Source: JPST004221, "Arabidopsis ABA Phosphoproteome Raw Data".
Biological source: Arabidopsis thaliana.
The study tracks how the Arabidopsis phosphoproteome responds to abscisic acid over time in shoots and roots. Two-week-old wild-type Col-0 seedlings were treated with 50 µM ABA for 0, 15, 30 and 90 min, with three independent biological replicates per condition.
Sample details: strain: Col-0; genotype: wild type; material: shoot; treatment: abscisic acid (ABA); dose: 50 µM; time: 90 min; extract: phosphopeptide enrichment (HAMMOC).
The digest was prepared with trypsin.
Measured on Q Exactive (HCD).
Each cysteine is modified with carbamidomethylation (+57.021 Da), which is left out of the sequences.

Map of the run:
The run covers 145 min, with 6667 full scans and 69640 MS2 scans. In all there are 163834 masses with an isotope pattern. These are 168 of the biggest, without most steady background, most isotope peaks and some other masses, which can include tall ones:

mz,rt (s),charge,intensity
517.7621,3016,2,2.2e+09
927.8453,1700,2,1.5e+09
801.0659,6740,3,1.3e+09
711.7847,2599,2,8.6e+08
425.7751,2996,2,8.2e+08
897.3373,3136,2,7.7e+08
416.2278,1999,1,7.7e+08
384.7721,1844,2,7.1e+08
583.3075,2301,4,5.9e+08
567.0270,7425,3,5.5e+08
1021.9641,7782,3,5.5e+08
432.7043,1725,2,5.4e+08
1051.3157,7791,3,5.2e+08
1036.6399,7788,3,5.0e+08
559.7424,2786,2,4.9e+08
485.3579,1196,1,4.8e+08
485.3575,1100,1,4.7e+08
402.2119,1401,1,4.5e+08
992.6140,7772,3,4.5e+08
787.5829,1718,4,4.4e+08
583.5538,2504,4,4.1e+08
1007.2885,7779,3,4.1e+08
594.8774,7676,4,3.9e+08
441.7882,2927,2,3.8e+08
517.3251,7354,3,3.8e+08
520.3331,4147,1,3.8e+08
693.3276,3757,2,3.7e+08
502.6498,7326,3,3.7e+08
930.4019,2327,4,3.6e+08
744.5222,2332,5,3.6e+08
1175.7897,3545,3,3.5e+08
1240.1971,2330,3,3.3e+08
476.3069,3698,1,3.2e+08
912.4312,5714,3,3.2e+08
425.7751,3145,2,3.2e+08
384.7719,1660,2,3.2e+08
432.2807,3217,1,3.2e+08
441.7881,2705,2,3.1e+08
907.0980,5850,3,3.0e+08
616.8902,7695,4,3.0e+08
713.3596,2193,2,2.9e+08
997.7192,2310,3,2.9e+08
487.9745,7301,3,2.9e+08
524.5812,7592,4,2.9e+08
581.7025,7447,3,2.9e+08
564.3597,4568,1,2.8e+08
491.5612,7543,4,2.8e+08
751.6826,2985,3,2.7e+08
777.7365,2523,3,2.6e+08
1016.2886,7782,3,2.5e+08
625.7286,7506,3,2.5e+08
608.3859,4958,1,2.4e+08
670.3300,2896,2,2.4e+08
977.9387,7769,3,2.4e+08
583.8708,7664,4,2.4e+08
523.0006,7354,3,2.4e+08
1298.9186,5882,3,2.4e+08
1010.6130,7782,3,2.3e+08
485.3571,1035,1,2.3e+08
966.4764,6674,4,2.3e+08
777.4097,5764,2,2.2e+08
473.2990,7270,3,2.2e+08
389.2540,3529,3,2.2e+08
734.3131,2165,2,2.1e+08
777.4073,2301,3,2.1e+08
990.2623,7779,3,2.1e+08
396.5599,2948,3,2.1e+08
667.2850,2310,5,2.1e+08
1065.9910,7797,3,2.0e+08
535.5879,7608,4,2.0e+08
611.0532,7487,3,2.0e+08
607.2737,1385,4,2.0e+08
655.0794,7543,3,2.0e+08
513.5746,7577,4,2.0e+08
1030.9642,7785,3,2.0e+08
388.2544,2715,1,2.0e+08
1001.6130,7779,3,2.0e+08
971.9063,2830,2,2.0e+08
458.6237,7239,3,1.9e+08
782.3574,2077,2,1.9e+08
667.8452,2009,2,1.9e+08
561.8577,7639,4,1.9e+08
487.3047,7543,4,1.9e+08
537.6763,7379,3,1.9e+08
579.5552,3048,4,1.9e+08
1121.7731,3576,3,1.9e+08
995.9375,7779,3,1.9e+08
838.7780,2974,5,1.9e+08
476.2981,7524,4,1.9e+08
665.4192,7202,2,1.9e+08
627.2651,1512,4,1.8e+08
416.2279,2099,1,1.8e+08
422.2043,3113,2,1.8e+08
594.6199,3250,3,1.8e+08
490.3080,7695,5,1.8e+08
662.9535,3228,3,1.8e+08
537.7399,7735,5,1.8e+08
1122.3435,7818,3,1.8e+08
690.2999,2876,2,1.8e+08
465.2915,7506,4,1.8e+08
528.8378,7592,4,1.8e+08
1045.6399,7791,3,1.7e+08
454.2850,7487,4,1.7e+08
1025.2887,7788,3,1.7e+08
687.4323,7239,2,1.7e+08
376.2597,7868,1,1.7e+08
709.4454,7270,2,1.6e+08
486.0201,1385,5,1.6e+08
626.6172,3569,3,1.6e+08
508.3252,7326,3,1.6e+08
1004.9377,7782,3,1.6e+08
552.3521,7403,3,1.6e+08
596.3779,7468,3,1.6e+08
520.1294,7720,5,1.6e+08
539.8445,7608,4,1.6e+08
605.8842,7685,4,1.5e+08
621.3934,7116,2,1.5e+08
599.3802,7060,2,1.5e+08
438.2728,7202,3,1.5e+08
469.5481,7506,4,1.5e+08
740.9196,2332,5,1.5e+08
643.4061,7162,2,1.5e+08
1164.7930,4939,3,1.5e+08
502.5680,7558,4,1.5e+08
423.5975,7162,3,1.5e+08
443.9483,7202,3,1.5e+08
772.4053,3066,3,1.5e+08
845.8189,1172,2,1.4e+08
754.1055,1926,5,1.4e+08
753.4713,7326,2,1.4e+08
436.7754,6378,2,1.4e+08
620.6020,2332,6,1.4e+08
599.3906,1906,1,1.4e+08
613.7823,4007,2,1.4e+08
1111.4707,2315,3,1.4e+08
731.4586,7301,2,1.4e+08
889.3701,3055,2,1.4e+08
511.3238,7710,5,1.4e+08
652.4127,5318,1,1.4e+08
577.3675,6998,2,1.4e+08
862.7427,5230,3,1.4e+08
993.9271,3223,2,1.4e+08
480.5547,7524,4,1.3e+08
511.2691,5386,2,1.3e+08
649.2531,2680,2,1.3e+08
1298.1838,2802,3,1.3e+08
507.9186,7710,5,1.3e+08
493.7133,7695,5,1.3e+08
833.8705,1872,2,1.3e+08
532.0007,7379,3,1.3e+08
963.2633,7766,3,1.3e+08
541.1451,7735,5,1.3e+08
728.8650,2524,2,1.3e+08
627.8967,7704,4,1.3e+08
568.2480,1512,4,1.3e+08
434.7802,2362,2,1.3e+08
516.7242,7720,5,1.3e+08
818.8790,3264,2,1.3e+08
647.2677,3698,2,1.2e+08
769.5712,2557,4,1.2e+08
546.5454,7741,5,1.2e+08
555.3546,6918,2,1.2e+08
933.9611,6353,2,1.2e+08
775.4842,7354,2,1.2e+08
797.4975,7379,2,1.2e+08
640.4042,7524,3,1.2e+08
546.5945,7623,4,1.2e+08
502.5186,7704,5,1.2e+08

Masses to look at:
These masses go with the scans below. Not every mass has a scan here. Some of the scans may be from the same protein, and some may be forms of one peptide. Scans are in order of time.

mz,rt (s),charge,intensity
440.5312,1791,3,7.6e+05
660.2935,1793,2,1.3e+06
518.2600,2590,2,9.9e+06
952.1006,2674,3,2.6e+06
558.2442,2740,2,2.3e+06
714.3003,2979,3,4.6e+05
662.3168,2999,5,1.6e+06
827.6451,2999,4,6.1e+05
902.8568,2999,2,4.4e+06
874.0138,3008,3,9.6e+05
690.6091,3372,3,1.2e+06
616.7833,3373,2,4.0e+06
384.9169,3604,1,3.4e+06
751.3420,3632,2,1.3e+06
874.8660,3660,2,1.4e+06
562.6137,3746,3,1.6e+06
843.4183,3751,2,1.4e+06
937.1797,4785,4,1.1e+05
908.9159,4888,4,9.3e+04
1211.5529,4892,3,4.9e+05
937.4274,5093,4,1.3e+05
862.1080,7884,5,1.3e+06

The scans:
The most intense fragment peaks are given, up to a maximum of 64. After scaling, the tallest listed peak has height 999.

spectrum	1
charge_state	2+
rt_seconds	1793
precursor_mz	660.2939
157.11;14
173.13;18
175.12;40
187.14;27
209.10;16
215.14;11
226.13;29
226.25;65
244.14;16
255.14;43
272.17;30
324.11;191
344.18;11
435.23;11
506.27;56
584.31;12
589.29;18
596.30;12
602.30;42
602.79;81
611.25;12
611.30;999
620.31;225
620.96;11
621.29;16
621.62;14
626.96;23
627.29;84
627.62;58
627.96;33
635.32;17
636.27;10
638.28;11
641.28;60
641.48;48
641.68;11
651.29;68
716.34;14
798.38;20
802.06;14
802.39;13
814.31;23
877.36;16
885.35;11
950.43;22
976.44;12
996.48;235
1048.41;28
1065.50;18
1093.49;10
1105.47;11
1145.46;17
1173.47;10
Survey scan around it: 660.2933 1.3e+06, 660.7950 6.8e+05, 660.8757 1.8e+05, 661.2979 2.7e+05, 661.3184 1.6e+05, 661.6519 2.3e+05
What each peak is: 175.12 is y1 +R, 272.17 is y2 +P, 435.23 is y3 +Y, 506.27 is y4 +A, 635.32 is y5 +E, 798.38 is y6 +Y, 996.48 is y8 +PT, 324.11 is b2 +RS[+79.9663], 814.31 is b6, 885.35 is b7 +A, 1048.41 is b8 +Y, 1145.46 is b9 +P, 157.11 is y1-H2O, 255.14 is y2-NH3, 1065.50 is y9-H3PO4, 226.13 is b2-H3PO4, 716.34 is b6-H3PO4, 950.43 is b8-H3PO4, 611.30 is parent-H3PO4++, 651.29 is parent-H2O++
ID: RS[+79.9663]PTYEAYPR
P(correct): 0.99
Source protein: Suppressor of white apricot N-terminal domain-containing protein (C24_LOCUS20443, A0A5S9XZL2)

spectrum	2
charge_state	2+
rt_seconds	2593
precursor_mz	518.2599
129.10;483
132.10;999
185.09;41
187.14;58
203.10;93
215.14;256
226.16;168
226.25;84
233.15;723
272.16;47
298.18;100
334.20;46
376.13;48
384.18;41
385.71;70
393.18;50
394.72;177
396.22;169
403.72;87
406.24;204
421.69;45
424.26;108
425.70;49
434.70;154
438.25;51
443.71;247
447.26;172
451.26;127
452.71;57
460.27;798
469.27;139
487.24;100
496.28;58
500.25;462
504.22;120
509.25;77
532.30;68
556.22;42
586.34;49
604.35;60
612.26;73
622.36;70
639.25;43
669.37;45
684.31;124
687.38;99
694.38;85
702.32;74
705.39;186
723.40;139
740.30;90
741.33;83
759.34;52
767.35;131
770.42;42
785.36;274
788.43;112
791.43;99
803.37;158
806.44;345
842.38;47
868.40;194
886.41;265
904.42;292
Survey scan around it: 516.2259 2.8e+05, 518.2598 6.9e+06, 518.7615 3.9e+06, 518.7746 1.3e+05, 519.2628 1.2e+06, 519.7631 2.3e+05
What each peak is: 132.10 is y1 +L, 233.15 is y2 +T, 334.20 is y3 +T, 532.30 is y5 +PT, 226.16 is b2 +KP, 504.22 is b4 +PT[+79.9663], 702.32 is b6 +PT, 803.37 is b7 +T, 904.42 is b8 +T, 452.71 is b8++, 215.14 is y2-H2O, 406.24 is b4-H3PO4, 604.35 is b6-H3PO4, 684.31 is b6-H2O, 705.39 is b7-H3PO4, 785.36 is b7-H2O, 393.18 is b7-H2O++, 806.44 is b8-H3PO4, 886.41 is b8-H2O, 403.72 is b8-H3PO4++, 443.71 is b8-H2O++, 469.27 is parent-H3PO4++, 509.25 is parent-H2O++, 185.09 is internal-TT-H2O, 203.10 is internal-TT, 376.13 is internal-PPT[+79.9663]
ID: KPPT[+79.9663]PTTTL
P(correct): 0.99
Source protein: Zinc-finger homeodomain protein 5 (ZHD5, Q9FRL5)

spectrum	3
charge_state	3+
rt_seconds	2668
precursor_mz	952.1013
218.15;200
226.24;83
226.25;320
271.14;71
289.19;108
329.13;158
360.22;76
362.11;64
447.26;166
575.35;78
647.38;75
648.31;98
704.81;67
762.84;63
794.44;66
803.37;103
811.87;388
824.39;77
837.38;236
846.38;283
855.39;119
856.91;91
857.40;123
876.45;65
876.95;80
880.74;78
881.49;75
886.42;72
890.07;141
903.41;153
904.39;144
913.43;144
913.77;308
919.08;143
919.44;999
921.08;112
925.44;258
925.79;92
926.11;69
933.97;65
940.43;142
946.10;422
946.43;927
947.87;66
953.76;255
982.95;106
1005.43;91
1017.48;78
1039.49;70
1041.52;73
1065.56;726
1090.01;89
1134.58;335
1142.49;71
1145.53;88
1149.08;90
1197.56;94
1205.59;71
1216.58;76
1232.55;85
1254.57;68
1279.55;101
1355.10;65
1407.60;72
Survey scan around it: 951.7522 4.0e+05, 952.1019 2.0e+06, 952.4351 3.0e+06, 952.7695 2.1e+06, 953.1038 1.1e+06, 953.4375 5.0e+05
What each peak is: 218.15 is y2 +AK, 289.19 is y3 +A, 360.22 is y4 +A, 447.26 is y5 +S, 647.38 is y7 +SI, 794.44 is y8 +F, 1065.56 is y11 +PSS, 1232.55 is y12 +S[+79.9663], 856.91 is y16++, 925.44 is y17++ +H, 982.95 is y18++ +D, 1039.49 is y19++ +L, 1090.01 is y20++ +T, 1197.56 is y22++ +SQ, 1254.57 is y23++ +N, 890.07 is y24+++ +C, 919.08 is y25+++ +S, 1005.43 is b9, 1142.49 is b10 +H, 1279.55 is b11 +H, 1407.60 is b12 +Q, 811.87 is b14++ +SK, 1134.58 is y12-H3PO4, 876.45 is y17-H3PO4++, 1145.53 is y21-NH3++, 1205.59 is y23-H3PO4++, 329.13 is b3-H2O, 803.37 is b14-NH3++, 846.38 is b15-H3PO4++, 919.44 is parent-H3PO4+++, 946.10 is parent-H2O+++, 946.43 is parent-NH3+++, 362.11 is internal-SCN, 857.40 is y16++ iso1
ID: VSCNSQTLDHHQSKS[+79.9663]PSSFSISAAAK
P(correct): 0.98
Source protein: Zinc-finger homeodomain protein 5 (ZHD5, Q9FRL5)

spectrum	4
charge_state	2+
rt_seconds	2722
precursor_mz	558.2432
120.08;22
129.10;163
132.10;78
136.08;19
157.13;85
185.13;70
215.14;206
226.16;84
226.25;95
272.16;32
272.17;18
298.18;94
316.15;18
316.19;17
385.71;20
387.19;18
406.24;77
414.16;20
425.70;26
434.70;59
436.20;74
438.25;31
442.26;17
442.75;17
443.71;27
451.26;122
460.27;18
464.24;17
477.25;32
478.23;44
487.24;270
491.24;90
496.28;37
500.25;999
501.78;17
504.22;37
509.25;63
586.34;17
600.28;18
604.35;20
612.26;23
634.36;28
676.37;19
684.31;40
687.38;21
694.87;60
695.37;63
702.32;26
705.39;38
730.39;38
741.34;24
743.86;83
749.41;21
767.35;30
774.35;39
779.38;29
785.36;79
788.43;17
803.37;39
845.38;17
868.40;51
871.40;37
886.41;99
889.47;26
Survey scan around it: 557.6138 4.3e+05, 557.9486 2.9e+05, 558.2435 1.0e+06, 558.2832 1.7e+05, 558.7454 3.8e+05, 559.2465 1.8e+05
Relative to scan 2, this peptide measures about 79.97 Da heavier. Shared peaks include that scan's b2, b4, b6, b7 and y1. Shifted by that mass: scan 2's y3 to 414.16, y5 to 612.26.
What each peak is: 132.10 is y1 +L, 414.16 is y3 +TT[+79.9663], 612.26 is y5 +PT, 226.16 is b2 +KP, 504.22 is b4 +PT[+79.9663], 702.32 is b6 +PT, 803.37 is b7 +T, 215.14 is y2-H3PO4, 316.19 is y3-H3PO4, 406.24 is b4-H3PO4, 604.35 is b6-H3PO4, 684.31 is b6-H2O, 705.39 is b7-H3PO4, 785.36 is b7-H2O, 886.41 is b8-H3PO4, 443.71 is b8-H3PO4++, 509.25 is parent-H3PO4++
ID: KPPT[+79.9663]PTTT[+79.9663]L
P(correct): 0.98
Source protein: Zinc-finger homeodomain protein 5 (ZHD5, Q9FRL5)

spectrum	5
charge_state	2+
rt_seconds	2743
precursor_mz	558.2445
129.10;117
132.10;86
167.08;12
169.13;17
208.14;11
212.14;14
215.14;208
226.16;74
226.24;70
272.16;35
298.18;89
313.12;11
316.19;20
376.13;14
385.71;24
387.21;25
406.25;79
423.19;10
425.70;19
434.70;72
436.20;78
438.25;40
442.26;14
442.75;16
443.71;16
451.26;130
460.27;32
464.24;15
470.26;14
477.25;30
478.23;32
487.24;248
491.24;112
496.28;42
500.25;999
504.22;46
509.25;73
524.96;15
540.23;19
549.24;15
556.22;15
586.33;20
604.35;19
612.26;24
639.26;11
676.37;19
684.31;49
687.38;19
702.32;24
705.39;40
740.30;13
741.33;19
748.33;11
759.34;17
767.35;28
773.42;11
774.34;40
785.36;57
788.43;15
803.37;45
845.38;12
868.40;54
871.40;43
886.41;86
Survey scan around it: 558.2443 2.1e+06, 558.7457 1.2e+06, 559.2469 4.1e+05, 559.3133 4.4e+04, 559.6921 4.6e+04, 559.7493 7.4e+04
Same precursor as scan 4 and at about the same time. The peaks in common include that scan's b2, b4, b6, b7, y1 and y5.
What each peak is: 132.10 is y1 +L, 313.12 is y2 +T[+79.9663], 612.26 is y5 +PTT, 226.16 is b2 +KP, 504.22 is b4 +PT[+79.9663], 702.32 is b6 +PT, 803.37 is b7 +T, 215.14 is y2-H3PO4, 316.19 is y3-H3PO4, 208.14 is b2-H2O, 406.25 is b4-H3PO4, 604.35 is b6-H3PO4, 684.31 is b6-H2O, 705.39 is b7-H3PO4, 785.36 is b7-H2O, 886.41 is b8-H3PO4, 443.71 is b8-H3PO4++, 509.25 is parent-H3PO4++, 549.24 is parent-H2O++, 376.13 is internal-PPT[+79.9663]
ID: KPPT[+79.9663]PTTT[+79.9663]L
P(correct): 0.99
Source protein: Zinc-finger homeodomain protein 5 (ZHD5, Q9FRL5)

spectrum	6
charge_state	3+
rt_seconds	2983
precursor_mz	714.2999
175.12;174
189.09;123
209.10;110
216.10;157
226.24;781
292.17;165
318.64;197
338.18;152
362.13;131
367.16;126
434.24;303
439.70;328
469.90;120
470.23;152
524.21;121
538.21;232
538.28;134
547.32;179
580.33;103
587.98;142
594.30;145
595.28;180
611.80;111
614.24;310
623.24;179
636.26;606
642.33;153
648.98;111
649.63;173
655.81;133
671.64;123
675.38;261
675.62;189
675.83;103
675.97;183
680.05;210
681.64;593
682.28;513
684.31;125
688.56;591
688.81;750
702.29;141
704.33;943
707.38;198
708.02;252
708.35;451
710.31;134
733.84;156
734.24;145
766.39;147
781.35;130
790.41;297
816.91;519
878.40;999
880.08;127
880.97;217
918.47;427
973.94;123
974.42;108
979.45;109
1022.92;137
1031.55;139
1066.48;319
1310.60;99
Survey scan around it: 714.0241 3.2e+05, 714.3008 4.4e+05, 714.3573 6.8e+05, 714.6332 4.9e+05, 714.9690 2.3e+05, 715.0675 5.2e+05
What each peak is: 175.12 is y1 +R, 338.18 is y2 +Y, 595.28 is y4 +QE, 710.31 is y5 +D, 781.35 is y6 +A, 878.40 is y7 +P, 439.70 is y7++, 979.45 is y8 +T, 1066.48 is y9 +S, 1310.60 is y11 +PF, 704.33 is y12++ +P, 734.24 is b5, 538.21 is b8++ +PPF, 636.26 is b5-H3PO4, 318.64 is b5-H3PO4++, 367.16 is b6-H3PO4++, 623.24 is b10-H2O++, 681.64 is parent-H3PO4+++
ID: RRS[+79.9663]SS[+79.9663]PPFSTPADQEYR
P(correct): 0.60
Could also be: RRSS[+79.9663]S[+79.9663]PPFSTPADQEYR (0.25); RRS[+79.9663]S[+79.9663]SPPFSTPADQEYR (0.10)
Source protein: Transcription factor MYC2 (MYC2, Q39204)
Looks chimeric with: DTYKTEQDKLQDQISTAR, 3+, precursor 714.02. Ions: 434.24 is y4, 547.32 is y5, 675.38 is y6, 790.41 is y7, 918.47 is y8, 1031.55 is y9

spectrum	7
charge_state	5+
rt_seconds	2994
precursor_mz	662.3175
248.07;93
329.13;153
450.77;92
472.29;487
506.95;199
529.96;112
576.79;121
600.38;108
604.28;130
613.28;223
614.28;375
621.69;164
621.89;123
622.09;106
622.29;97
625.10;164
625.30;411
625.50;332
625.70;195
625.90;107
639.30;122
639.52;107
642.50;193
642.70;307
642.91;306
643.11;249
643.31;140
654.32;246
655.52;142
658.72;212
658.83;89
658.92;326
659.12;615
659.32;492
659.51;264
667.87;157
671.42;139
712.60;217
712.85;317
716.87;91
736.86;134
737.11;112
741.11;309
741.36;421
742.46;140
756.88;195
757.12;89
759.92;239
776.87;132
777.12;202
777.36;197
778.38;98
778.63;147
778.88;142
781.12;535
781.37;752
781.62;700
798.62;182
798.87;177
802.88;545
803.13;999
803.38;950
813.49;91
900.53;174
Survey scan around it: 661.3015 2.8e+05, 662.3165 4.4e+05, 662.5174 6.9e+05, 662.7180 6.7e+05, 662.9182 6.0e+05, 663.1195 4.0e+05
What each peak is: 472.29 is y4, 600.38 is y5 +K, 671.42 is y6 +A, 742.46 is y7 +A, 813.49 is y8 +A, 900.53 is y9 +S, 450.77 is y9++, 667.87 is y13++, 759.92 is y15++ +PS, 506.95 is y15+++, 625.10 is y28^5, 642.50 is y29^5 +S, 329.13 is b3-H2O, 658.72 is parent-H2O^5, 658.92 is parent-NH3^5, 625.30 is y28^5 iso1, 625.50 is y28^5 iso2, 625.70 is y28^5 iso3, 642.70 is y29^5 iso1, 642.91 is y29^5 iso2, 643.11 is y29^5 iso3, 659.12 is parent-NH3^5 iso1, 659.32 is parent-NH3^5 iso2, 659.51 is parent-NH3^5 iso3
ID: VSCNSQTLDHHQSKS[+79.9663]PSSFSISAAAKPTVR
P(correct): 0.35
Could also be: VS[+79.9663]CNSQTLDHHQSKSPSSFSISAAAKPTVR (0.15); VSCNS[+79.9663]QTLDHHQSKSPSSFSISAAAKPTVR (0.15); VSCNSQTLDHHQS[+79.9663]KSPSSFSISAAAKPTVR (0.15)
Source protein: Zinc-finger homeodomain protein 5 (ZHD5, Q9FRL5), if the peptide is right

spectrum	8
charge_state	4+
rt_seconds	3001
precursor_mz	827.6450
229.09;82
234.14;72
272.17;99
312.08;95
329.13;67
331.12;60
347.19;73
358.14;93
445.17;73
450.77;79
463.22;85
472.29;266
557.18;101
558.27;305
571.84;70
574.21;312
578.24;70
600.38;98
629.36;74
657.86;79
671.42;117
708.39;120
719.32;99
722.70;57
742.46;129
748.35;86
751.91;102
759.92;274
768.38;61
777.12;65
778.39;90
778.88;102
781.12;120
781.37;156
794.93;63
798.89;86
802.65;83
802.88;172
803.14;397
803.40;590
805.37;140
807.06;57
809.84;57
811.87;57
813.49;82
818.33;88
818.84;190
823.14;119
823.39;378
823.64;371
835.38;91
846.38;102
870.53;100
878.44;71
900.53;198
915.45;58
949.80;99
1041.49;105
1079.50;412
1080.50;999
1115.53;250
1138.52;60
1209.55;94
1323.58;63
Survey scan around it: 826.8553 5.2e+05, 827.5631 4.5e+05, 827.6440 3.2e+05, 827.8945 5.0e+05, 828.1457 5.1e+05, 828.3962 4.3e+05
What each peak is: 472.29 is y4, 600.38 is y5 +K, 671.42 is y6 +A, 742.46 is y7 +A, 813.49 is y8 +A, 900.53 is y9 +S, 450.77 is y9++, 759.92 is y15++, 722.70 is y20+++, 768.38 is y21+++ +H, 949.80 is y26+++, 781.12 is y28++++ +CN, 811.87 is b14++, 329.13 is b3-H2O, 846.38 is b15-H3PO4++, 803.14 is parent-H3PO4++++, 823.14 is parent-H2O++++, 823.39 is parent-NH3++++, 781.37 is y28++++ iso1, 803.40 is parent-H3PO4++++ iso1, 823.64 is parent-NH3++++ iso1
ID: VSCNSQTLDHHQSKS[+79.9663]PSSFSISAAAKPTVR
P(correct): 0.45
Could also be: VS[+79.9663]CNSQTLDHHQSKSPSSFSISAAAKPTVR (0.15); VSCNS[+79.9663]QTLDHHQSKSPSSFSISAAAKPTVR (0.10); VSCNSQTLDHHQS[+79.9663]KSPSSFSISAAAKPTVR (0.10)
Source protein: Zinc-finger homeodomain protein 5 (ZHD5, Q9FRL5), if the peptide is right
Looks chimeric with: SENNEPFSGLDGGDSK, 2+, precursor 826.86. Ions: 234.14 is y2, 331.12 is b3, 445.17 is b4, 463.22 is y5, 574.21 is b5, 578.24 is y6, 748.35 is y8, 818.33 is b7, 835.38 is y9, 1079.50 is y11

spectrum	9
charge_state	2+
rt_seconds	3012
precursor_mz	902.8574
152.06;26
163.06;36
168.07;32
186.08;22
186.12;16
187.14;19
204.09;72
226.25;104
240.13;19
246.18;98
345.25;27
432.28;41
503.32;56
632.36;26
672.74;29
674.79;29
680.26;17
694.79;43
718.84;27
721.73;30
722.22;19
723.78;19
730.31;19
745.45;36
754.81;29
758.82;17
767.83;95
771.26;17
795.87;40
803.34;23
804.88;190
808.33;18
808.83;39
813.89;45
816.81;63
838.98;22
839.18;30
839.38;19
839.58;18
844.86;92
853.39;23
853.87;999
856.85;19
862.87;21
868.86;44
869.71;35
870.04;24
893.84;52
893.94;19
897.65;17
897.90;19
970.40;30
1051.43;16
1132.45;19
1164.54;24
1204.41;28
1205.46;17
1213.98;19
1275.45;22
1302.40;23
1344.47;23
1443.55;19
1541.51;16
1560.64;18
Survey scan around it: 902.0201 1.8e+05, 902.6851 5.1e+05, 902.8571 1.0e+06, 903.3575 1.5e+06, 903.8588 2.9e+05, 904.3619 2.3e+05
What each peak is: 246.18 is y2 +VK, 345.25 is y3 +V, 432.28 is y4 +S, 503.32 is y5 +A, 632.36 is y6 +E, 745.45 is y7 +L, 1164.54 is y10 +HS[+79.9663]D, 723.78 is y12++ +S[+79.9663]D, 816.81 is y14++ +GE, 1302.40 is b11, 674.79 is y12-H3PO4++, 767.83 is y14-H3PO4++, 803.34 is y15-H3PO4++, 680.26 is b7-H3PO4, 1204.41 is b11-H3PO4, 1275.45 is b12-H3PO4, 721.73 is b13-H2O++, 1541.51 is b14-H2O, 771.26 is b14-H2O++, 853.87 is parent-H3PO4++
ID: TAGES[+79.9663]DHS[+79.9663]DLEASVVK
P(correct): 0.99
Source protein: Transcription factor MYC2 (MYC2, Q39204)

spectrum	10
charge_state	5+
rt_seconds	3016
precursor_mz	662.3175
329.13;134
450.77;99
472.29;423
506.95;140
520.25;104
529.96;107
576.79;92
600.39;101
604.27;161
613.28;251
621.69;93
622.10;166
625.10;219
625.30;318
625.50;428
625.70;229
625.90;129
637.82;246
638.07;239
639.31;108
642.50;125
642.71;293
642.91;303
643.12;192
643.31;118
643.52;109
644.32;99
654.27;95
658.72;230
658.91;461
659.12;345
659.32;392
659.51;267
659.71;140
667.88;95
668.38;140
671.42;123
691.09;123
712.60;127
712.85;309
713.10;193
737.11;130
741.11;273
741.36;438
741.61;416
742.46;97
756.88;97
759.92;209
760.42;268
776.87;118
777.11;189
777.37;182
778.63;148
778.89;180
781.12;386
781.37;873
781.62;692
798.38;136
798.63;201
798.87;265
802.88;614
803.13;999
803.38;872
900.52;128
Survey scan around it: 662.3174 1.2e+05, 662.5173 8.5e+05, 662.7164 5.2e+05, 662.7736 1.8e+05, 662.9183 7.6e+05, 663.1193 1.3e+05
What each peak is: 472.29 is y4, 600.39 is y5 +K, 671.42 is y6 +A, 742.46 is y7 +A, 900.52 is y9 +SA, 450.77 is y9++, 667.88 is y13++, 759.92 is y15++ +PS, 506.95 is y15+++, 625.10 is y28^5, 642.50 is y29^5 +S, 329.13 is b3-H2O, 802.88 is b14-H2O++, 658.72 is parent-H2O^5, 658.91 is parent-NH3^5, 625.30 is y28^5 iso1, 625.50 is y28^5 iso2, 625.70 is y28^5 iso3, 642.71 is y29^5 iso1, 642.91 is y29^5 iso2, 659.12 is parent-NH3^5 iso1, 659.32 is parent-NH3^5 iso2, 659.51 is parent-NH3^5 iso3, 668.38 is y13++ iso1, 760.42 is y15++ iso1, 803.38 is b14-H2O++ iso1
ID: VSCNSQTLDHHQSKS[+79.9663]PSSFSISAAAKPTVR
P(correct): 0.20
Could also be: VS[+79.9663]CNSQTLDHHQSKSPSSFSISAAAKPTVR (0.10); VSCNS[+79.9663]QTLDHHQSKSPSSFSISAAAKPTVR (0.10); VSCNSQTLDHHQS[+79.9663]KSPSSFSISAAAKPTVR (0.10)
Source protein: Zinc-finger homeodomain protein 5 (ZHD5, Q9FRL5), if the peptide is right

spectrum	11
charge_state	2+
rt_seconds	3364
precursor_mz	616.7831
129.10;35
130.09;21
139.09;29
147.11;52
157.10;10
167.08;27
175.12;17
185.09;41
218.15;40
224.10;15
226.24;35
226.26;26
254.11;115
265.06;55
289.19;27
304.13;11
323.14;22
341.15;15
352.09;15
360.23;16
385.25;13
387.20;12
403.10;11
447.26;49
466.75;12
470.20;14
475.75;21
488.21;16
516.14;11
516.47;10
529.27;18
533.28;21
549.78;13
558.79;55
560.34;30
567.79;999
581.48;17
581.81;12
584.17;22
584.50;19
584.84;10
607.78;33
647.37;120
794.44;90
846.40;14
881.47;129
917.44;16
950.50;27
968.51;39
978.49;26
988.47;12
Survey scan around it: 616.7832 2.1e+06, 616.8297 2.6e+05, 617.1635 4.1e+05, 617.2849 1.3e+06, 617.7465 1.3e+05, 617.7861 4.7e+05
Compared with scan 3, this peptide measures about 1621.73 Da lighter. Recurring here: scan 3's y2, y3, y4, y5, y7 and y8.
What each peak is: 147.11 is y1 +K, 218.15 is y2 +A, 289.19 is y3 +A, 360.23 is y4 +A, 447.26 is y5 +S, 560.34 is y6 +I, 647.37 is y7 +S, 794.44 is y8 +F, 881.47 is y9 +S, 968.51 is y10 +S, 533.28 is y11++ +P, 265.06 is b2 +S[+79.9663]P, 352.09 is b3 +S, 129.10 is y1-H2O, 130.09 is y1-NH3, 950.50 is y10-H2O, 475.75 is y10-H2O++, 167.08 is b2-H3PO4, 254.11 is b3-H3PO4, 341.15 is b4-H3PO4, 488.21 is b5-H3PO4, 846.40 is b9-H3PO4, 917.44 is b10-H3PO4, 988.47 is b11-H3PO4, 567.79 is parent-H3PO4++, 607.78 is parent-H2O++, 157.10 is internal-PS-CO, 185.09 is internal-PS
ID: S[+79.9663]PSSFSISAAAK
P(correct): 0.99
Source protein: Zinc-finger homeodomain protein 5 (ZHD5, Q9FRL5)

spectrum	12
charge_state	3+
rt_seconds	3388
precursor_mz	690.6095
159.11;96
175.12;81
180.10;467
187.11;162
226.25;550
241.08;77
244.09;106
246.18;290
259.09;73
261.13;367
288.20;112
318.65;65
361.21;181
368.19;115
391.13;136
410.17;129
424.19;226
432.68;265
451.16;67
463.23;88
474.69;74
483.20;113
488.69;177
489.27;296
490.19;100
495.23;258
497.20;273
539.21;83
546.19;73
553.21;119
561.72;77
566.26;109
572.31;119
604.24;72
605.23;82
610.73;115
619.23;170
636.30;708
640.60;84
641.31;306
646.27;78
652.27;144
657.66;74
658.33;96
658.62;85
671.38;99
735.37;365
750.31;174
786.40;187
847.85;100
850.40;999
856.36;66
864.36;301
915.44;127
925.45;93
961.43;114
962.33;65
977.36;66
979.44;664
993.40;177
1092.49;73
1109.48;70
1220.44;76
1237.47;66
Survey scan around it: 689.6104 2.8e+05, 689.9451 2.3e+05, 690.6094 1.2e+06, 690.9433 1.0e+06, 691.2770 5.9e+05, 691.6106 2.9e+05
What each peak is: 246.18 is y2 +VK, 361.21 is y3 +D, 489.27 is y4 +Q, 636.30 is y5 +M[+15.9949], 318.65 is y5++, 735.37 is y6 +V, 368.19 is y6++, 850.40 is y7 +D, 979.44 is y8 +E, 261.13 is b2 +LM[+15.9949], 424.19 is b3 +Y, 495.23 is b4 +A, 566.26 is b5 +A, 962.33 is b8 +S[+79.9663]DN, 572.31 is y5-CH4SO, 671.38 is y6-CH4SO, 786.40 is y7-CH4SO, 915.44 is y8-CH4SO, 961.43 is y8-H2O, 856.36 is y15-H3PO4++, 750.31 is b7-H3PO4, 864.36 is b8-H3PO4, 993.40 is b9-H3PO4, 1237.47 is b11-H3PO4, 241.08 is internal-EE-H2O, 244.09 is internal-NE, 259.09 is internal-EE, 391.13 is internal-M[+15.9949]QD, 490.19 is internal-DVM[+15.9949]Q
ID: LM[+15.9949]YAAS[+79.9663]DNEEDVM[+15.9949]QDVK
P(correct): 0.99
Source protein: Nuclear pore complex protein NUP96 (NUP96, Q8LLD0)

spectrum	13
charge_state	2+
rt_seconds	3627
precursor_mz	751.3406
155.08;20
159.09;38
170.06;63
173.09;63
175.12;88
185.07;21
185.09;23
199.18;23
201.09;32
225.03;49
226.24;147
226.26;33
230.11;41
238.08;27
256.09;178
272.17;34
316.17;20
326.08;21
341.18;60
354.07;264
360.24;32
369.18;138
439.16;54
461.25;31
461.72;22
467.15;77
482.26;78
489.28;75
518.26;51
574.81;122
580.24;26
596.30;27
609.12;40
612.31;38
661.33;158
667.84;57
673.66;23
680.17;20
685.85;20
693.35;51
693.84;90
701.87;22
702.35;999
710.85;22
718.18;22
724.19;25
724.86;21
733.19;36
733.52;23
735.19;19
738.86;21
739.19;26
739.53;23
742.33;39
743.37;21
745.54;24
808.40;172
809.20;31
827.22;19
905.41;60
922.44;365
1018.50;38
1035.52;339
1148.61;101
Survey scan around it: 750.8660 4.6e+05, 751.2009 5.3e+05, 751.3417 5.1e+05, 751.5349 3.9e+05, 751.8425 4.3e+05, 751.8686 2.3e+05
What each peak is: 175.12 is y1 +R, 360.24 is y3 +GK, 489.28 is y4 +E, 661.33 is y6 +GD, 808.40 is y7 +F, 922.44 is y8 +N, 461.72 is y8++, 1035.52 is y9 +L, 518.26 is y9++, 1148.61 is y10 +I, 574.81 is y10++, 667.84 is y12++ +GE, 225.03 is b2 +S[+79.9663]G, 354.07 is b3 +E, 467.15 is b4 +I, 580.24 is b5 +L, 905.41 is y8-NH3, 1018.50 is y9-NH3, 256.09 is b3-H3PO4, 369.18 is b4-H3PO4, 482.26 is b5-H3PO4, 596.30 is b6-H3PO4, 743.37 is b7-H3PO4, 326.08 is a3, 439.16 is a4, 702.35 is parent-H3PO4++, 742.33 is parent-H2O++
ID: S[+79.9663]GEILNFGDEGKR
P(correct): 0.99
Source protein: Transcription factor MYC2 (MYC2, Q39204)

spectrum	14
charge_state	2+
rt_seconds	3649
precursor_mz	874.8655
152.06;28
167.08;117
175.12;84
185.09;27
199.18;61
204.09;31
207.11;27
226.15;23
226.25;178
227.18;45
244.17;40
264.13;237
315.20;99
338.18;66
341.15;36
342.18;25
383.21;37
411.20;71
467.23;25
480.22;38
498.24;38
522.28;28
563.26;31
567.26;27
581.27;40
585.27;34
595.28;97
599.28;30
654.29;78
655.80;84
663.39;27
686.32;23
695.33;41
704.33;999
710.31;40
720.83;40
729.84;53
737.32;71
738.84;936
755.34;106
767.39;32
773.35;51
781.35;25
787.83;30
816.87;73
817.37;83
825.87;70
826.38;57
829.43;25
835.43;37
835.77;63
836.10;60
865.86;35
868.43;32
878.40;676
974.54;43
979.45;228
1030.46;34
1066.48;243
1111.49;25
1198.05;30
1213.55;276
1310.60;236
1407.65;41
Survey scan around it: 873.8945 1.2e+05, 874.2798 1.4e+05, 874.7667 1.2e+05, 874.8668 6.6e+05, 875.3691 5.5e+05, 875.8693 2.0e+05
What each peak is: 175.12 is y1 +R, 338.18 is y2 +Y, 467.23 is y3 +E, 595.28 is y4 +Q, 710.31 is y5 +D, 781.35 is y6 +A, 878.40 is y7 +P, 979.45 is y8 +T, 1066.48 is y9 +S, 1213.55 is y10 +F, 1310.60 is y11 +P, 655.80 is y11++, 1407.65 is y12 +P, 704.33 is y12++, 787.83 is y13++ +S[+79.9663], 695.33 is y12-H2O++, 738.84 is y13-H3PO4++, 341.15 is b4-H3PO4, 585.27 is b6-H3PO4, 773.35 is b8-H3PO4, 825.87 is parent-H3PO4++, 865.86 is parent-H2O++, 342.18 is internal-PPF
ID: SSS[+79.9663]PPFSTPADQEYR
P(correct): 0.98
Source protein: Transcription factor MYC2 (MYC2, Q39204)

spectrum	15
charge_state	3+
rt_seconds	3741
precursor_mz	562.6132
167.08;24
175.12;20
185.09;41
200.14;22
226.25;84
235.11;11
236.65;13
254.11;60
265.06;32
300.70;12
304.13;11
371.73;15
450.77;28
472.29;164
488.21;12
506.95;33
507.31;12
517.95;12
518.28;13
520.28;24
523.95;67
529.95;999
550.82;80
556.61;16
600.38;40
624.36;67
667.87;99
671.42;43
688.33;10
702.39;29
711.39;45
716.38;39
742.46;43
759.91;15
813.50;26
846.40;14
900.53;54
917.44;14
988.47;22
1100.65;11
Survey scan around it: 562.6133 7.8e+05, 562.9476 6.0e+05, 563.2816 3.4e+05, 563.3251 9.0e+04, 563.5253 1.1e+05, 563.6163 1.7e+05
Relative to scan 11, the neutral mass is about 453.27 Da heavier. The peaks in common include scan 11's b2. Moved by the same mass: that scan's y1 to 600.38 (y5 here), y2 to 671.42 (y6 here), y3 to 742.46 (y7 here), y4 to 813.50 (y8 here), y5 to 900.53 (y9 here).
What each peak is: 175.12 is y1 +R, 472.29 is y4 +PTV, 236.65 is y4++, 600.38 is y5 +K, 300.70 is y5++, 671.42 is y6 +A, 742.46 is y7 +A, 371.73 is y7++, 813.50 is y8 +A, 900.53 is y9 +S, 450.77 is y9++, 507.31 is y10++ +I, 1100.65 is y11 +S, 550.82 is y11++, 624.36 is y12++ +F, 667.87 is y13++ +S, 711.39 is y14++ +S, 759.91 is y15++ +P, 506.95 is y15+++, 265.06 is b2 +S[+79.9663]P, 702.39 is y14-H2O++, 167.08 is b2-H3PO4, 254.11 is b3-H3PO4, 488.21 is b5-H3PO4, 688.33 is b7-H3PO4, 846.40 is b9-H3PO4, 917.44 is b10-H3PO4, 988.47 is b11-H3PO4, 529.95 is parent-H3PO4+++, 556.61 is parent-H2O+++, 185.09 is internal-PS, 200.14 is internal-AK, 235.11 is internal-SF
ID: S[+79.9663]PSSFSISAAAKPTVR
P(correct): 0.95
Source protein: Zinc-finger homeodomain protein 5 (ZHD5, Q9FRL5)

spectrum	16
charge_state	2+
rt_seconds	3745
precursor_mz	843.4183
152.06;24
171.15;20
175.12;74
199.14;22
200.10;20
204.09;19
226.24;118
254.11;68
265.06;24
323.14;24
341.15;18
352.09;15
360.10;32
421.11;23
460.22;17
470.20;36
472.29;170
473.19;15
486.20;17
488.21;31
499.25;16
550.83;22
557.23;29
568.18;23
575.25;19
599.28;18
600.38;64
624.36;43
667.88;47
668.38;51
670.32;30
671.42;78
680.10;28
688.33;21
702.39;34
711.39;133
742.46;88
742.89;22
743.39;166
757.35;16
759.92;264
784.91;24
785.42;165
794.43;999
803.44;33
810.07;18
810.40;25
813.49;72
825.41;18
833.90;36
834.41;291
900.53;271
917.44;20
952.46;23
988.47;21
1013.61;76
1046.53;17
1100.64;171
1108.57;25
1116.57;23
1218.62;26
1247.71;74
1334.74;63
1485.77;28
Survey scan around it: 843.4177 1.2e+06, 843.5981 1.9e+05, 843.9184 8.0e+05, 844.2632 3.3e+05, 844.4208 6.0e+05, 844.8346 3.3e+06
Same neutral mass as scan 15, at another charge and at about the same time. Shared peaks include scan 15's y8, y9, y11, y11++, y12++, y13++, y14++ and y15++.
What each peak is: 175.12 is y1 +R, 472.29 is y4 +PTV, 600.38 is y5 +K, 671.42 is y6 +A, 742.46 is y7 +A, 813.49 is y8 +A, 900.53 is y9 +S, 1013.61 is y10 +I, 1100.64 is y11 +S, 550.83 is y11++, 1247.71 is y12 +F, 624.36 is y12++, 1334.74 is y13 +S, 667.88 is y13++, 711.39 is y14++ +S, 759.92 is y15++ +P, 265.06 is b2 +S[+79.9663]P, 352.09 is b3 +S, 702.39 is y14-H2O++, 254.11 is b3-H3PO4, 341.15 is b4-H3PO4, 421.11 is b4-H2O, 488.21 is b5-H3PO4, 568.18 is b5-H2O, 575.25 is b6-H3PO4, 688.33 is b7-H3PO4, 917.44 is b10-H3PO4, 988.47 is b11-H3PO4, 1116.57 is b12-H3PO4, 794.43 is parent-H3PO4++, 834.41 is parent-H2O++, 668.38 is y13++ iso1
ID: S[+79.9663]PSSFSISAAAKPTVR
P(correct): 0.99
Source protein: Zinc-finger homeodomain protein 5 (ZHD5, Q9FRL5)

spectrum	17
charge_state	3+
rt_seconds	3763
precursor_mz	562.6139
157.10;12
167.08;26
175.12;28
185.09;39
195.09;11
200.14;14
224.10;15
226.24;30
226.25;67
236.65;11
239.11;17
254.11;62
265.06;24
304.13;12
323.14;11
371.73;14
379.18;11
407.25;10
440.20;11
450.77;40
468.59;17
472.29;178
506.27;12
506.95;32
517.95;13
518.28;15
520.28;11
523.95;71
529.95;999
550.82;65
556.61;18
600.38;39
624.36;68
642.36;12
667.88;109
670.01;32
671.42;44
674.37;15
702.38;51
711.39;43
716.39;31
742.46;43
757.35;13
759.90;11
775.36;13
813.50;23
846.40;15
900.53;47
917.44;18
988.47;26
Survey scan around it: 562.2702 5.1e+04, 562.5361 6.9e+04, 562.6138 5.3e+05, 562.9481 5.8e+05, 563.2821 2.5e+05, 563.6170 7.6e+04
The same precursor as scan 15 and at about the same time. The peaks in common include scan 15's y8, y9, y9++, y11++, y12++, y13++, y14++ and y15+++.
What each peak is: 175.12 is y1 +R, 472.29 is y4 +PTV, 236.65 is y4++, 600.38 is y5 +K, 671.42 is y6 +A, 742.46 is y7 +A, 371.73 is y7++, 813.50 is y8 +A, 407.25 is y8++, 900.53 is y9 +S, 450.77 is y9++, 550.82 is y11++ +SI, 624.36 is y12++ +F, 667.88 is y13++ +S, 711.39 is y14++ +S, 506.95 is y15+++ +P, 265.06 is b2 +S[+79.9663]P, 702.38 is y14-H2O++, 167.08 is b2-H3PO4, 254.11 is b3-H3PO4, 775.36 is b8-H3PO4, 846.40 is b9-H3PO4, 917.44 is b10-H3PO4, 988.47 is b11-H3PO4, 529.95 is parent-H3PO4+++, 556.61 is parent-H2O+++, 157.10 is internal-PS-CO, 185.09 is internal-PS, 200.14 is internal-AK
ID: S[+79.9663]PSSFSISAAAKPTVR
P(correct): 0.90
Could also be: SPS[+79.9663]SFSISAAAKPTVR (0.05)
Source protein: Zinc-finger homeodomain protein 5 (ZHD5, Q9FRL5)

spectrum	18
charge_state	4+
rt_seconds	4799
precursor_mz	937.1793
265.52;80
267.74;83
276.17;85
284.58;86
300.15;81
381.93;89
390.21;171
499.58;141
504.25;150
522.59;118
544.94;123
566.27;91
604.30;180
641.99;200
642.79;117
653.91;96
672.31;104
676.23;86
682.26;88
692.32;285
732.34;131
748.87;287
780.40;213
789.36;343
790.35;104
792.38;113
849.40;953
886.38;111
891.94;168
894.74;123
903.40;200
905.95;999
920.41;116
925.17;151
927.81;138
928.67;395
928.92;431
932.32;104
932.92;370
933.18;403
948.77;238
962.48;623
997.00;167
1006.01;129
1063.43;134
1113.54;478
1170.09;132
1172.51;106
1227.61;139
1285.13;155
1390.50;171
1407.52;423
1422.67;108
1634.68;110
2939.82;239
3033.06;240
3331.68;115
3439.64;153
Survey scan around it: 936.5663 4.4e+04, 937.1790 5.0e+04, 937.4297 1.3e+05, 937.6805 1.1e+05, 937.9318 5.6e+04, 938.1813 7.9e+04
What each peak is: 276.17 is y2 +TR, 390.21 is y3 +N, 504.25 is y4 +N, 732.34 is y6 +NN, 789.36 is y7 +G, 903.40 is y8 +N, 1063.43 is y9 +C, 1407.52 is y12 +DDN, 1634.68 is y14 +NI, 672.31 is b5, 642.79 is b12++, 692.32 is b13++ +V, 748.87 is b14++ +I, 499.58 is b14+++, 792.38 is b15++ +S, 849.40 is b16++ +N, 905.95 is b17++ +I, 604.30 is b17+++, 962.48 is b18++ +I, 641.99 is b18+++, 1006.01 is b19++ +S, 1113.54 is b21++ +TN, 1170.09 is b22++ +I, 780.40 is b22+++, 1227.61 is b23++ +D, 1285.13 is b24++ +D, 886.38 is y8-NH3, 1390.50 is y12-NH3, 997.00 is b19-H2O++, 932.92 is parent-NH3++++, 933.18 is parent-NH3++++ iso1
ID: RREDN[+0.9840]GNNNGGVVISNIISTNIDDNCNGNNNNTR
P(correct): 0.75
Could also be: RREDNGNNN[+0.9840]GGVVISNIISTNIDDNCNGNNNNTR (0.15)
Source protein: Zinc-finger homeodomain protein 5 (ZHD5, Q9FRL5)

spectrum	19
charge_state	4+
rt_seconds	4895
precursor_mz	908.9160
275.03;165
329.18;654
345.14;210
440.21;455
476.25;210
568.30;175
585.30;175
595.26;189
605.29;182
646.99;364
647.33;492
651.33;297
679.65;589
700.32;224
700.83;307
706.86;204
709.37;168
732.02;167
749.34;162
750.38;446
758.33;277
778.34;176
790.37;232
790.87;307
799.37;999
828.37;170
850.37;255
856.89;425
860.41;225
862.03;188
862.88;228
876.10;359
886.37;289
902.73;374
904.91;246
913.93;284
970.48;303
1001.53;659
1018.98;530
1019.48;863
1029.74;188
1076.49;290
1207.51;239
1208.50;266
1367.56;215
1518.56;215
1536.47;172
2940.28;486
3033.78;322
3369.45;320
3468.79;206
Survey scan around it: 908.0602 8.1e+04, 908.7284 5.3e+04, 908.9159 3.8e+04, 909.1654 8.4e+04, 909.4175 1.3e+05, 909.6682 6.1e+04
What each peak is: 568.30 is y10++, 700.32 is y12++ +PS[+79.9663], 799.37 is y14++ +PT, 856.89 is y15++ +D, 1019.48 is y18++ +PN[+0.9840]L, 1076.49 is y19++ +N, 329.18 is b3 +SIQ, 476.25 is b4 +F, 605.29 is b5 +E, 651.33 is y12-H3PO4++, 750.38 is y14-H3PO4++, 790.37 is y14-H2O++, 790.87 is y14-NH3++, 904.91 is y16-NH3++, 970.48 is y18-H3PO4++, 345.14 is internal-TEN, 440.21 is internal-NPN[+0.9840]L, 700.83 is y12++ iso1
ID: SIQFENGSSSTITENPN[+0.9840]LDPTPS[+79.9663]PVHSQTQNPK
P(correct): 0.65
Could also be: SIQFENGSSSTITEN[+0.9840]PNLDPTPS[+79.9663]PVHSQTQNPK (0.15); SIQFEN[+0.9840]GSSSTITENPNLDPTPS[+79.9663]PVHSQTQNPK (0.05)
Source protein: Transcription factor MYC2 (MYC2, Q39204)

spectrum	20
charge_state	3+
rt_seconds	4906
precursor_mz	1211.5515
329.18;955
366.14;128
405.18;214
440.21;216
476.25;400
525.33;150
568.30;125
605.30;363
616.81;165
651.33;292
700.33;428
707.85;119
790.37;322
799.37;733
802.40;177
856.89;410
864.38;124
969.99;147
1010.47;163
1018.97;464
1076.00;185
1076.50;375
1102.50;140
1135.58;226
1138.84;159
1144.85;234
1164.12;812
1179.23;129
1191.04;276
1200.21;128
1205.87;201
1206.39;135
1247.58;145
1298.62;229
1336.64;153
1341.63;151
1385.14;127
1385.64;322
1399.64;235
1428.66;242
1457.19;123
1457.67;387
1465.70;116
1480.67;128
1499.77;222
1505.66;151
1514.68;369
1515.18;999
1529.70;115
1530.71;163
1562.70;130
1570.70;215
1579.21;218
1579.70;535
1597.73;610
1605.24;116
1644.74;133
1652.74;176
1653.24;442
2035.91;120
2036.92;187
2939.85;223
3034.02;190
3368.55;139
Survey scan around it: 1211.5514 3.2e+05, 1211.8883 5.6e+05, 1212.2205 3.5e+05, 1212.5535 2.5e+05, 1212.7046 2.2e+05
What each peak is: 802.40 is y7, 1135.58 is y10 +PVH, 568.30 is y10++, 1399.64 is y12 +PS[+79.9663], 700.33 is y12++, 1597.73 is y14 +PT, 799.37 is y14++, 856.89 is y15++ +D, 2036.92 is y18 +PNL, 1018.97 is y18++, 1076.00 is y19++ +N, 1191.04 is y21++ +TE, 1247.58 is y22++ +I, 1341.63 is y24++ +ST, 1385.14 is y25++ +S, 1428.66 is y26++ +S, 1514.68 is y28++ +N[+0.9840]G, 1579.21 is y29++ +E, 1652.74 is y30++ +F, 1144.85 is y31+++ +Q, 329.18 is b3 +SIQ, 476.25 is b4 +F, 605.30 is b5 +E, 864.38 is b8 +N[+0.9840]GS, 2035.91 is b19, 651.33 is y12-H3PO4++, 1499.77 is y14-H3PO4, 790.37 is y14-H2O++, 969.99 is y18-H3PO4++, 1010.47 is y18-NH3++, 1465.70 is y28-H3PO4++, 1505.66 is y28-H2O++, 1570.70 is y29-NH3++, 1205.87 is parent-NH3+++, 405.18 is internal-QFE, 440.21 is internal-PNLD, 1076.50 is y19++ iso1, 1385.64 is y25++ iso1, 1515.18 is y28++ iso1, 1579.70 is y29++ iso1, 1653.24 is y30++ iso1
ID: SIQFEN[+0.9840]GSSSTITENPNLDPTPS[+79.9663]PVHSQTQNPK
P(correct): 0.90
Source protein: Transcription factor MYC2 (MYC2, Q39204)

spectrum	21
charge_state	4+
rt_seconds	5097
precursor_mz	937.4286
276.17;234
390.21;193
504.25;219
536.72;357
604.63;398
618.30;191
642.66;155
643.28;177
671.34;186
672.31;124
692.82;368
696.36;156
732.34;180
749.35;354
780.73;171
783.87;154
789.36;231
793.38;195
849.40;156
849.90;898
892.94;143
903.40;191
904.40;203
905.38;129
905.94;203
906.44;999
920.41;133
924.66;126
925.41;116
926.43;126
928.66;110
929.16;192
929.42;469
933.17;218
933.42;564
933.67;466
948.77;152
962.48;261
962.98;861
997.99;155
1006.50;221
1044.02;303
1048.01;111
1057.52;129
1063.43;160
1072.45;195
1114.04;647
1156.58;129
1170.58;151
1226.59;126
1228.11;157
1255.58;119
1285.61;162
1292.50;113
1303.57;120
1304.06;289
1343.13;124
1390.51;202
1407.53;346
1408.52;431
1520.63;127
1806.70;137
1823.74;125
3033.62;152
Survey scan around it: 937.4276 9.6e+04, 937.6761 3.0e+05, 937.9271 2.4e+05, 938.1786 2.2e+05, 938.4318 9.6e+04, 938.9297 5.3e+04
What each peak is: 276.17 is y2 +TR, 390.21 is y3 +N, 504.25 is y4 +N, 618.30 is y5 +N, 732.34 is y6 +N, 789.36 is y7 +G, 903.40 is y8 +N, 1063.43 is y9 +C, 1292.50 is y11 +DN, 1407.53 is y12 +D, 1520.63 is y13 +I, 672.31 is b5, 849.40 is b16++, 905.94 is b17++ +I, 962.48 is b18++ +I, 1390.51 is y12-NH3, 783.87 is b15-NH3++, 1048.01 is b20-NH3++, 904.40 is y8 iso1, 906.44 is b17++ iso1, 962.98 is b18++ iso1
ID: RREDN[+0.9840]GNNNGGVVISNIISTNIDDNCNGNNNNTR selected as M+1
P(correct): 0.65
Could also be: RREDNGNNN[+0.9840]GGVVISNIISTNIDDNCNGNNNNTR selected as M+1 (0.15)
Source protein: Zinc-finger homeodomain protein 5 (ZHD5, Q9FRL5), if the peptide is right

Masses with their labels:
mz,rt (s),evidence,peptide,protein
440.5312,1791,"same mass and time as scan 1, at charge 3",RS[+79.9663]PTYEAYPR,Suppressor of white apricot N-terminal domain-containing protein (A0A5S9XZL2)
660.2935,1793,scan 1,RS[+79.9663]PTYEAYPR,Suppressor of white apricot N-terminal domain-containing protein (A0A5S9XZL2)
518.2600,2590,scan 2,KPPT[+79.9663]PTTTL,ZHD5
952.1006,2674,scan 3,VSCNSQTLDHHQSKS[+79.9663]PSSFSISAAAK,ZHD5
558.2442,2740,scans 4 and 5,KPPT[+79.9663]PTTT[+79.9663]L,ZHD5
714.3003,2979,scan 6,RRS[+79.9663]SS[+79.9663]PPFSTPADQEYR (site uncertain),MYC2
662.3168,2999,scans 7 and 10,VSCNSQTLDHHQSKS[+79.9663]PSSFSISAAAKPTVR (only a guess),"ZHD5, if the peptide is right"
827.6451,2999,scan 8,VSCNSQTLDHHQSKS[+79.9663]PSSFSISAAAKPTVR (only a guess),"ZHD5, if the peptide is right"
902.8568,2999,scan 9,TAGES[+79.9663]DHS[+79.9663]DLEASVVK,MYC2
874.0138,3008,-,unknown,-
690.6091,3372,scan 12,LM[+15.9949]YAAS[+79.9663]DNEEDVM[+15.9949]QDVK,NUP96
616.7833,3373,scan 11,S[+79.9663]PSSFSISAAAK,ZHD5
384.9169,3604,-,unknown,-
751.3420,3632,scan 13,S[+79.9663]GEILNFGDEGKR,MYC2
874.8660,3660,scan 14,SSS[+79.9663]PPFSTPADQEYR,MYC2
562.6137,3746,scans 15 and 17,S[+79.9663]PSSFSISAAAKPTVR,ZHD5
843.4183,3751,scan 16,S[+79.9663]PSSFSISAAAKPTVR,ZHD5
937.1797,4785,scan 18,RREDN[+0.9840]GNNNGGVVISNIISTNIDDNCNGNNNNTR (site uncertain),ZHD5
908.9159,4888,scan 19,SIQFENGSSSTITENPN[+0.9840]LDPTPS[+79.9663]PVHSQTQNPK (uncertain),MYC2
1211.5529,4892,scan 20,SIQFEN[+0.9840]GSSSTITENPNLDPTPS[+79.9663]PVHSQTQNPK,MYC2
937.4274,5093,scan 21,RREDN[+0.9840]GNNNGGVVISNIISTNIDDNCNGNNNNTR selected as M+1 (uncertain),"ZHD5, if the peptide is right"
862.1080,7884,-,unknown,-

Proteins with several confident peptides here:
- Scans 2, 3, 4, 5, 11, 15, 16, 17 and 18: 5 peptides of Zinc-finger homeodomain protein 5 (ZHD5, Q9FRL5). These scans cover residues 12-75 and 301-309 of its 309 residues. Scans 7, 8, 10 and 21 may belong here too.
- Scans 6, 9, 13, 14, 19 and 20: 5 peptides of Transcription factor MYC2 (MYC2, Q39204). These scans cover residues 119-135, 308-340, 363-375 and 413-428 of its 623 residues.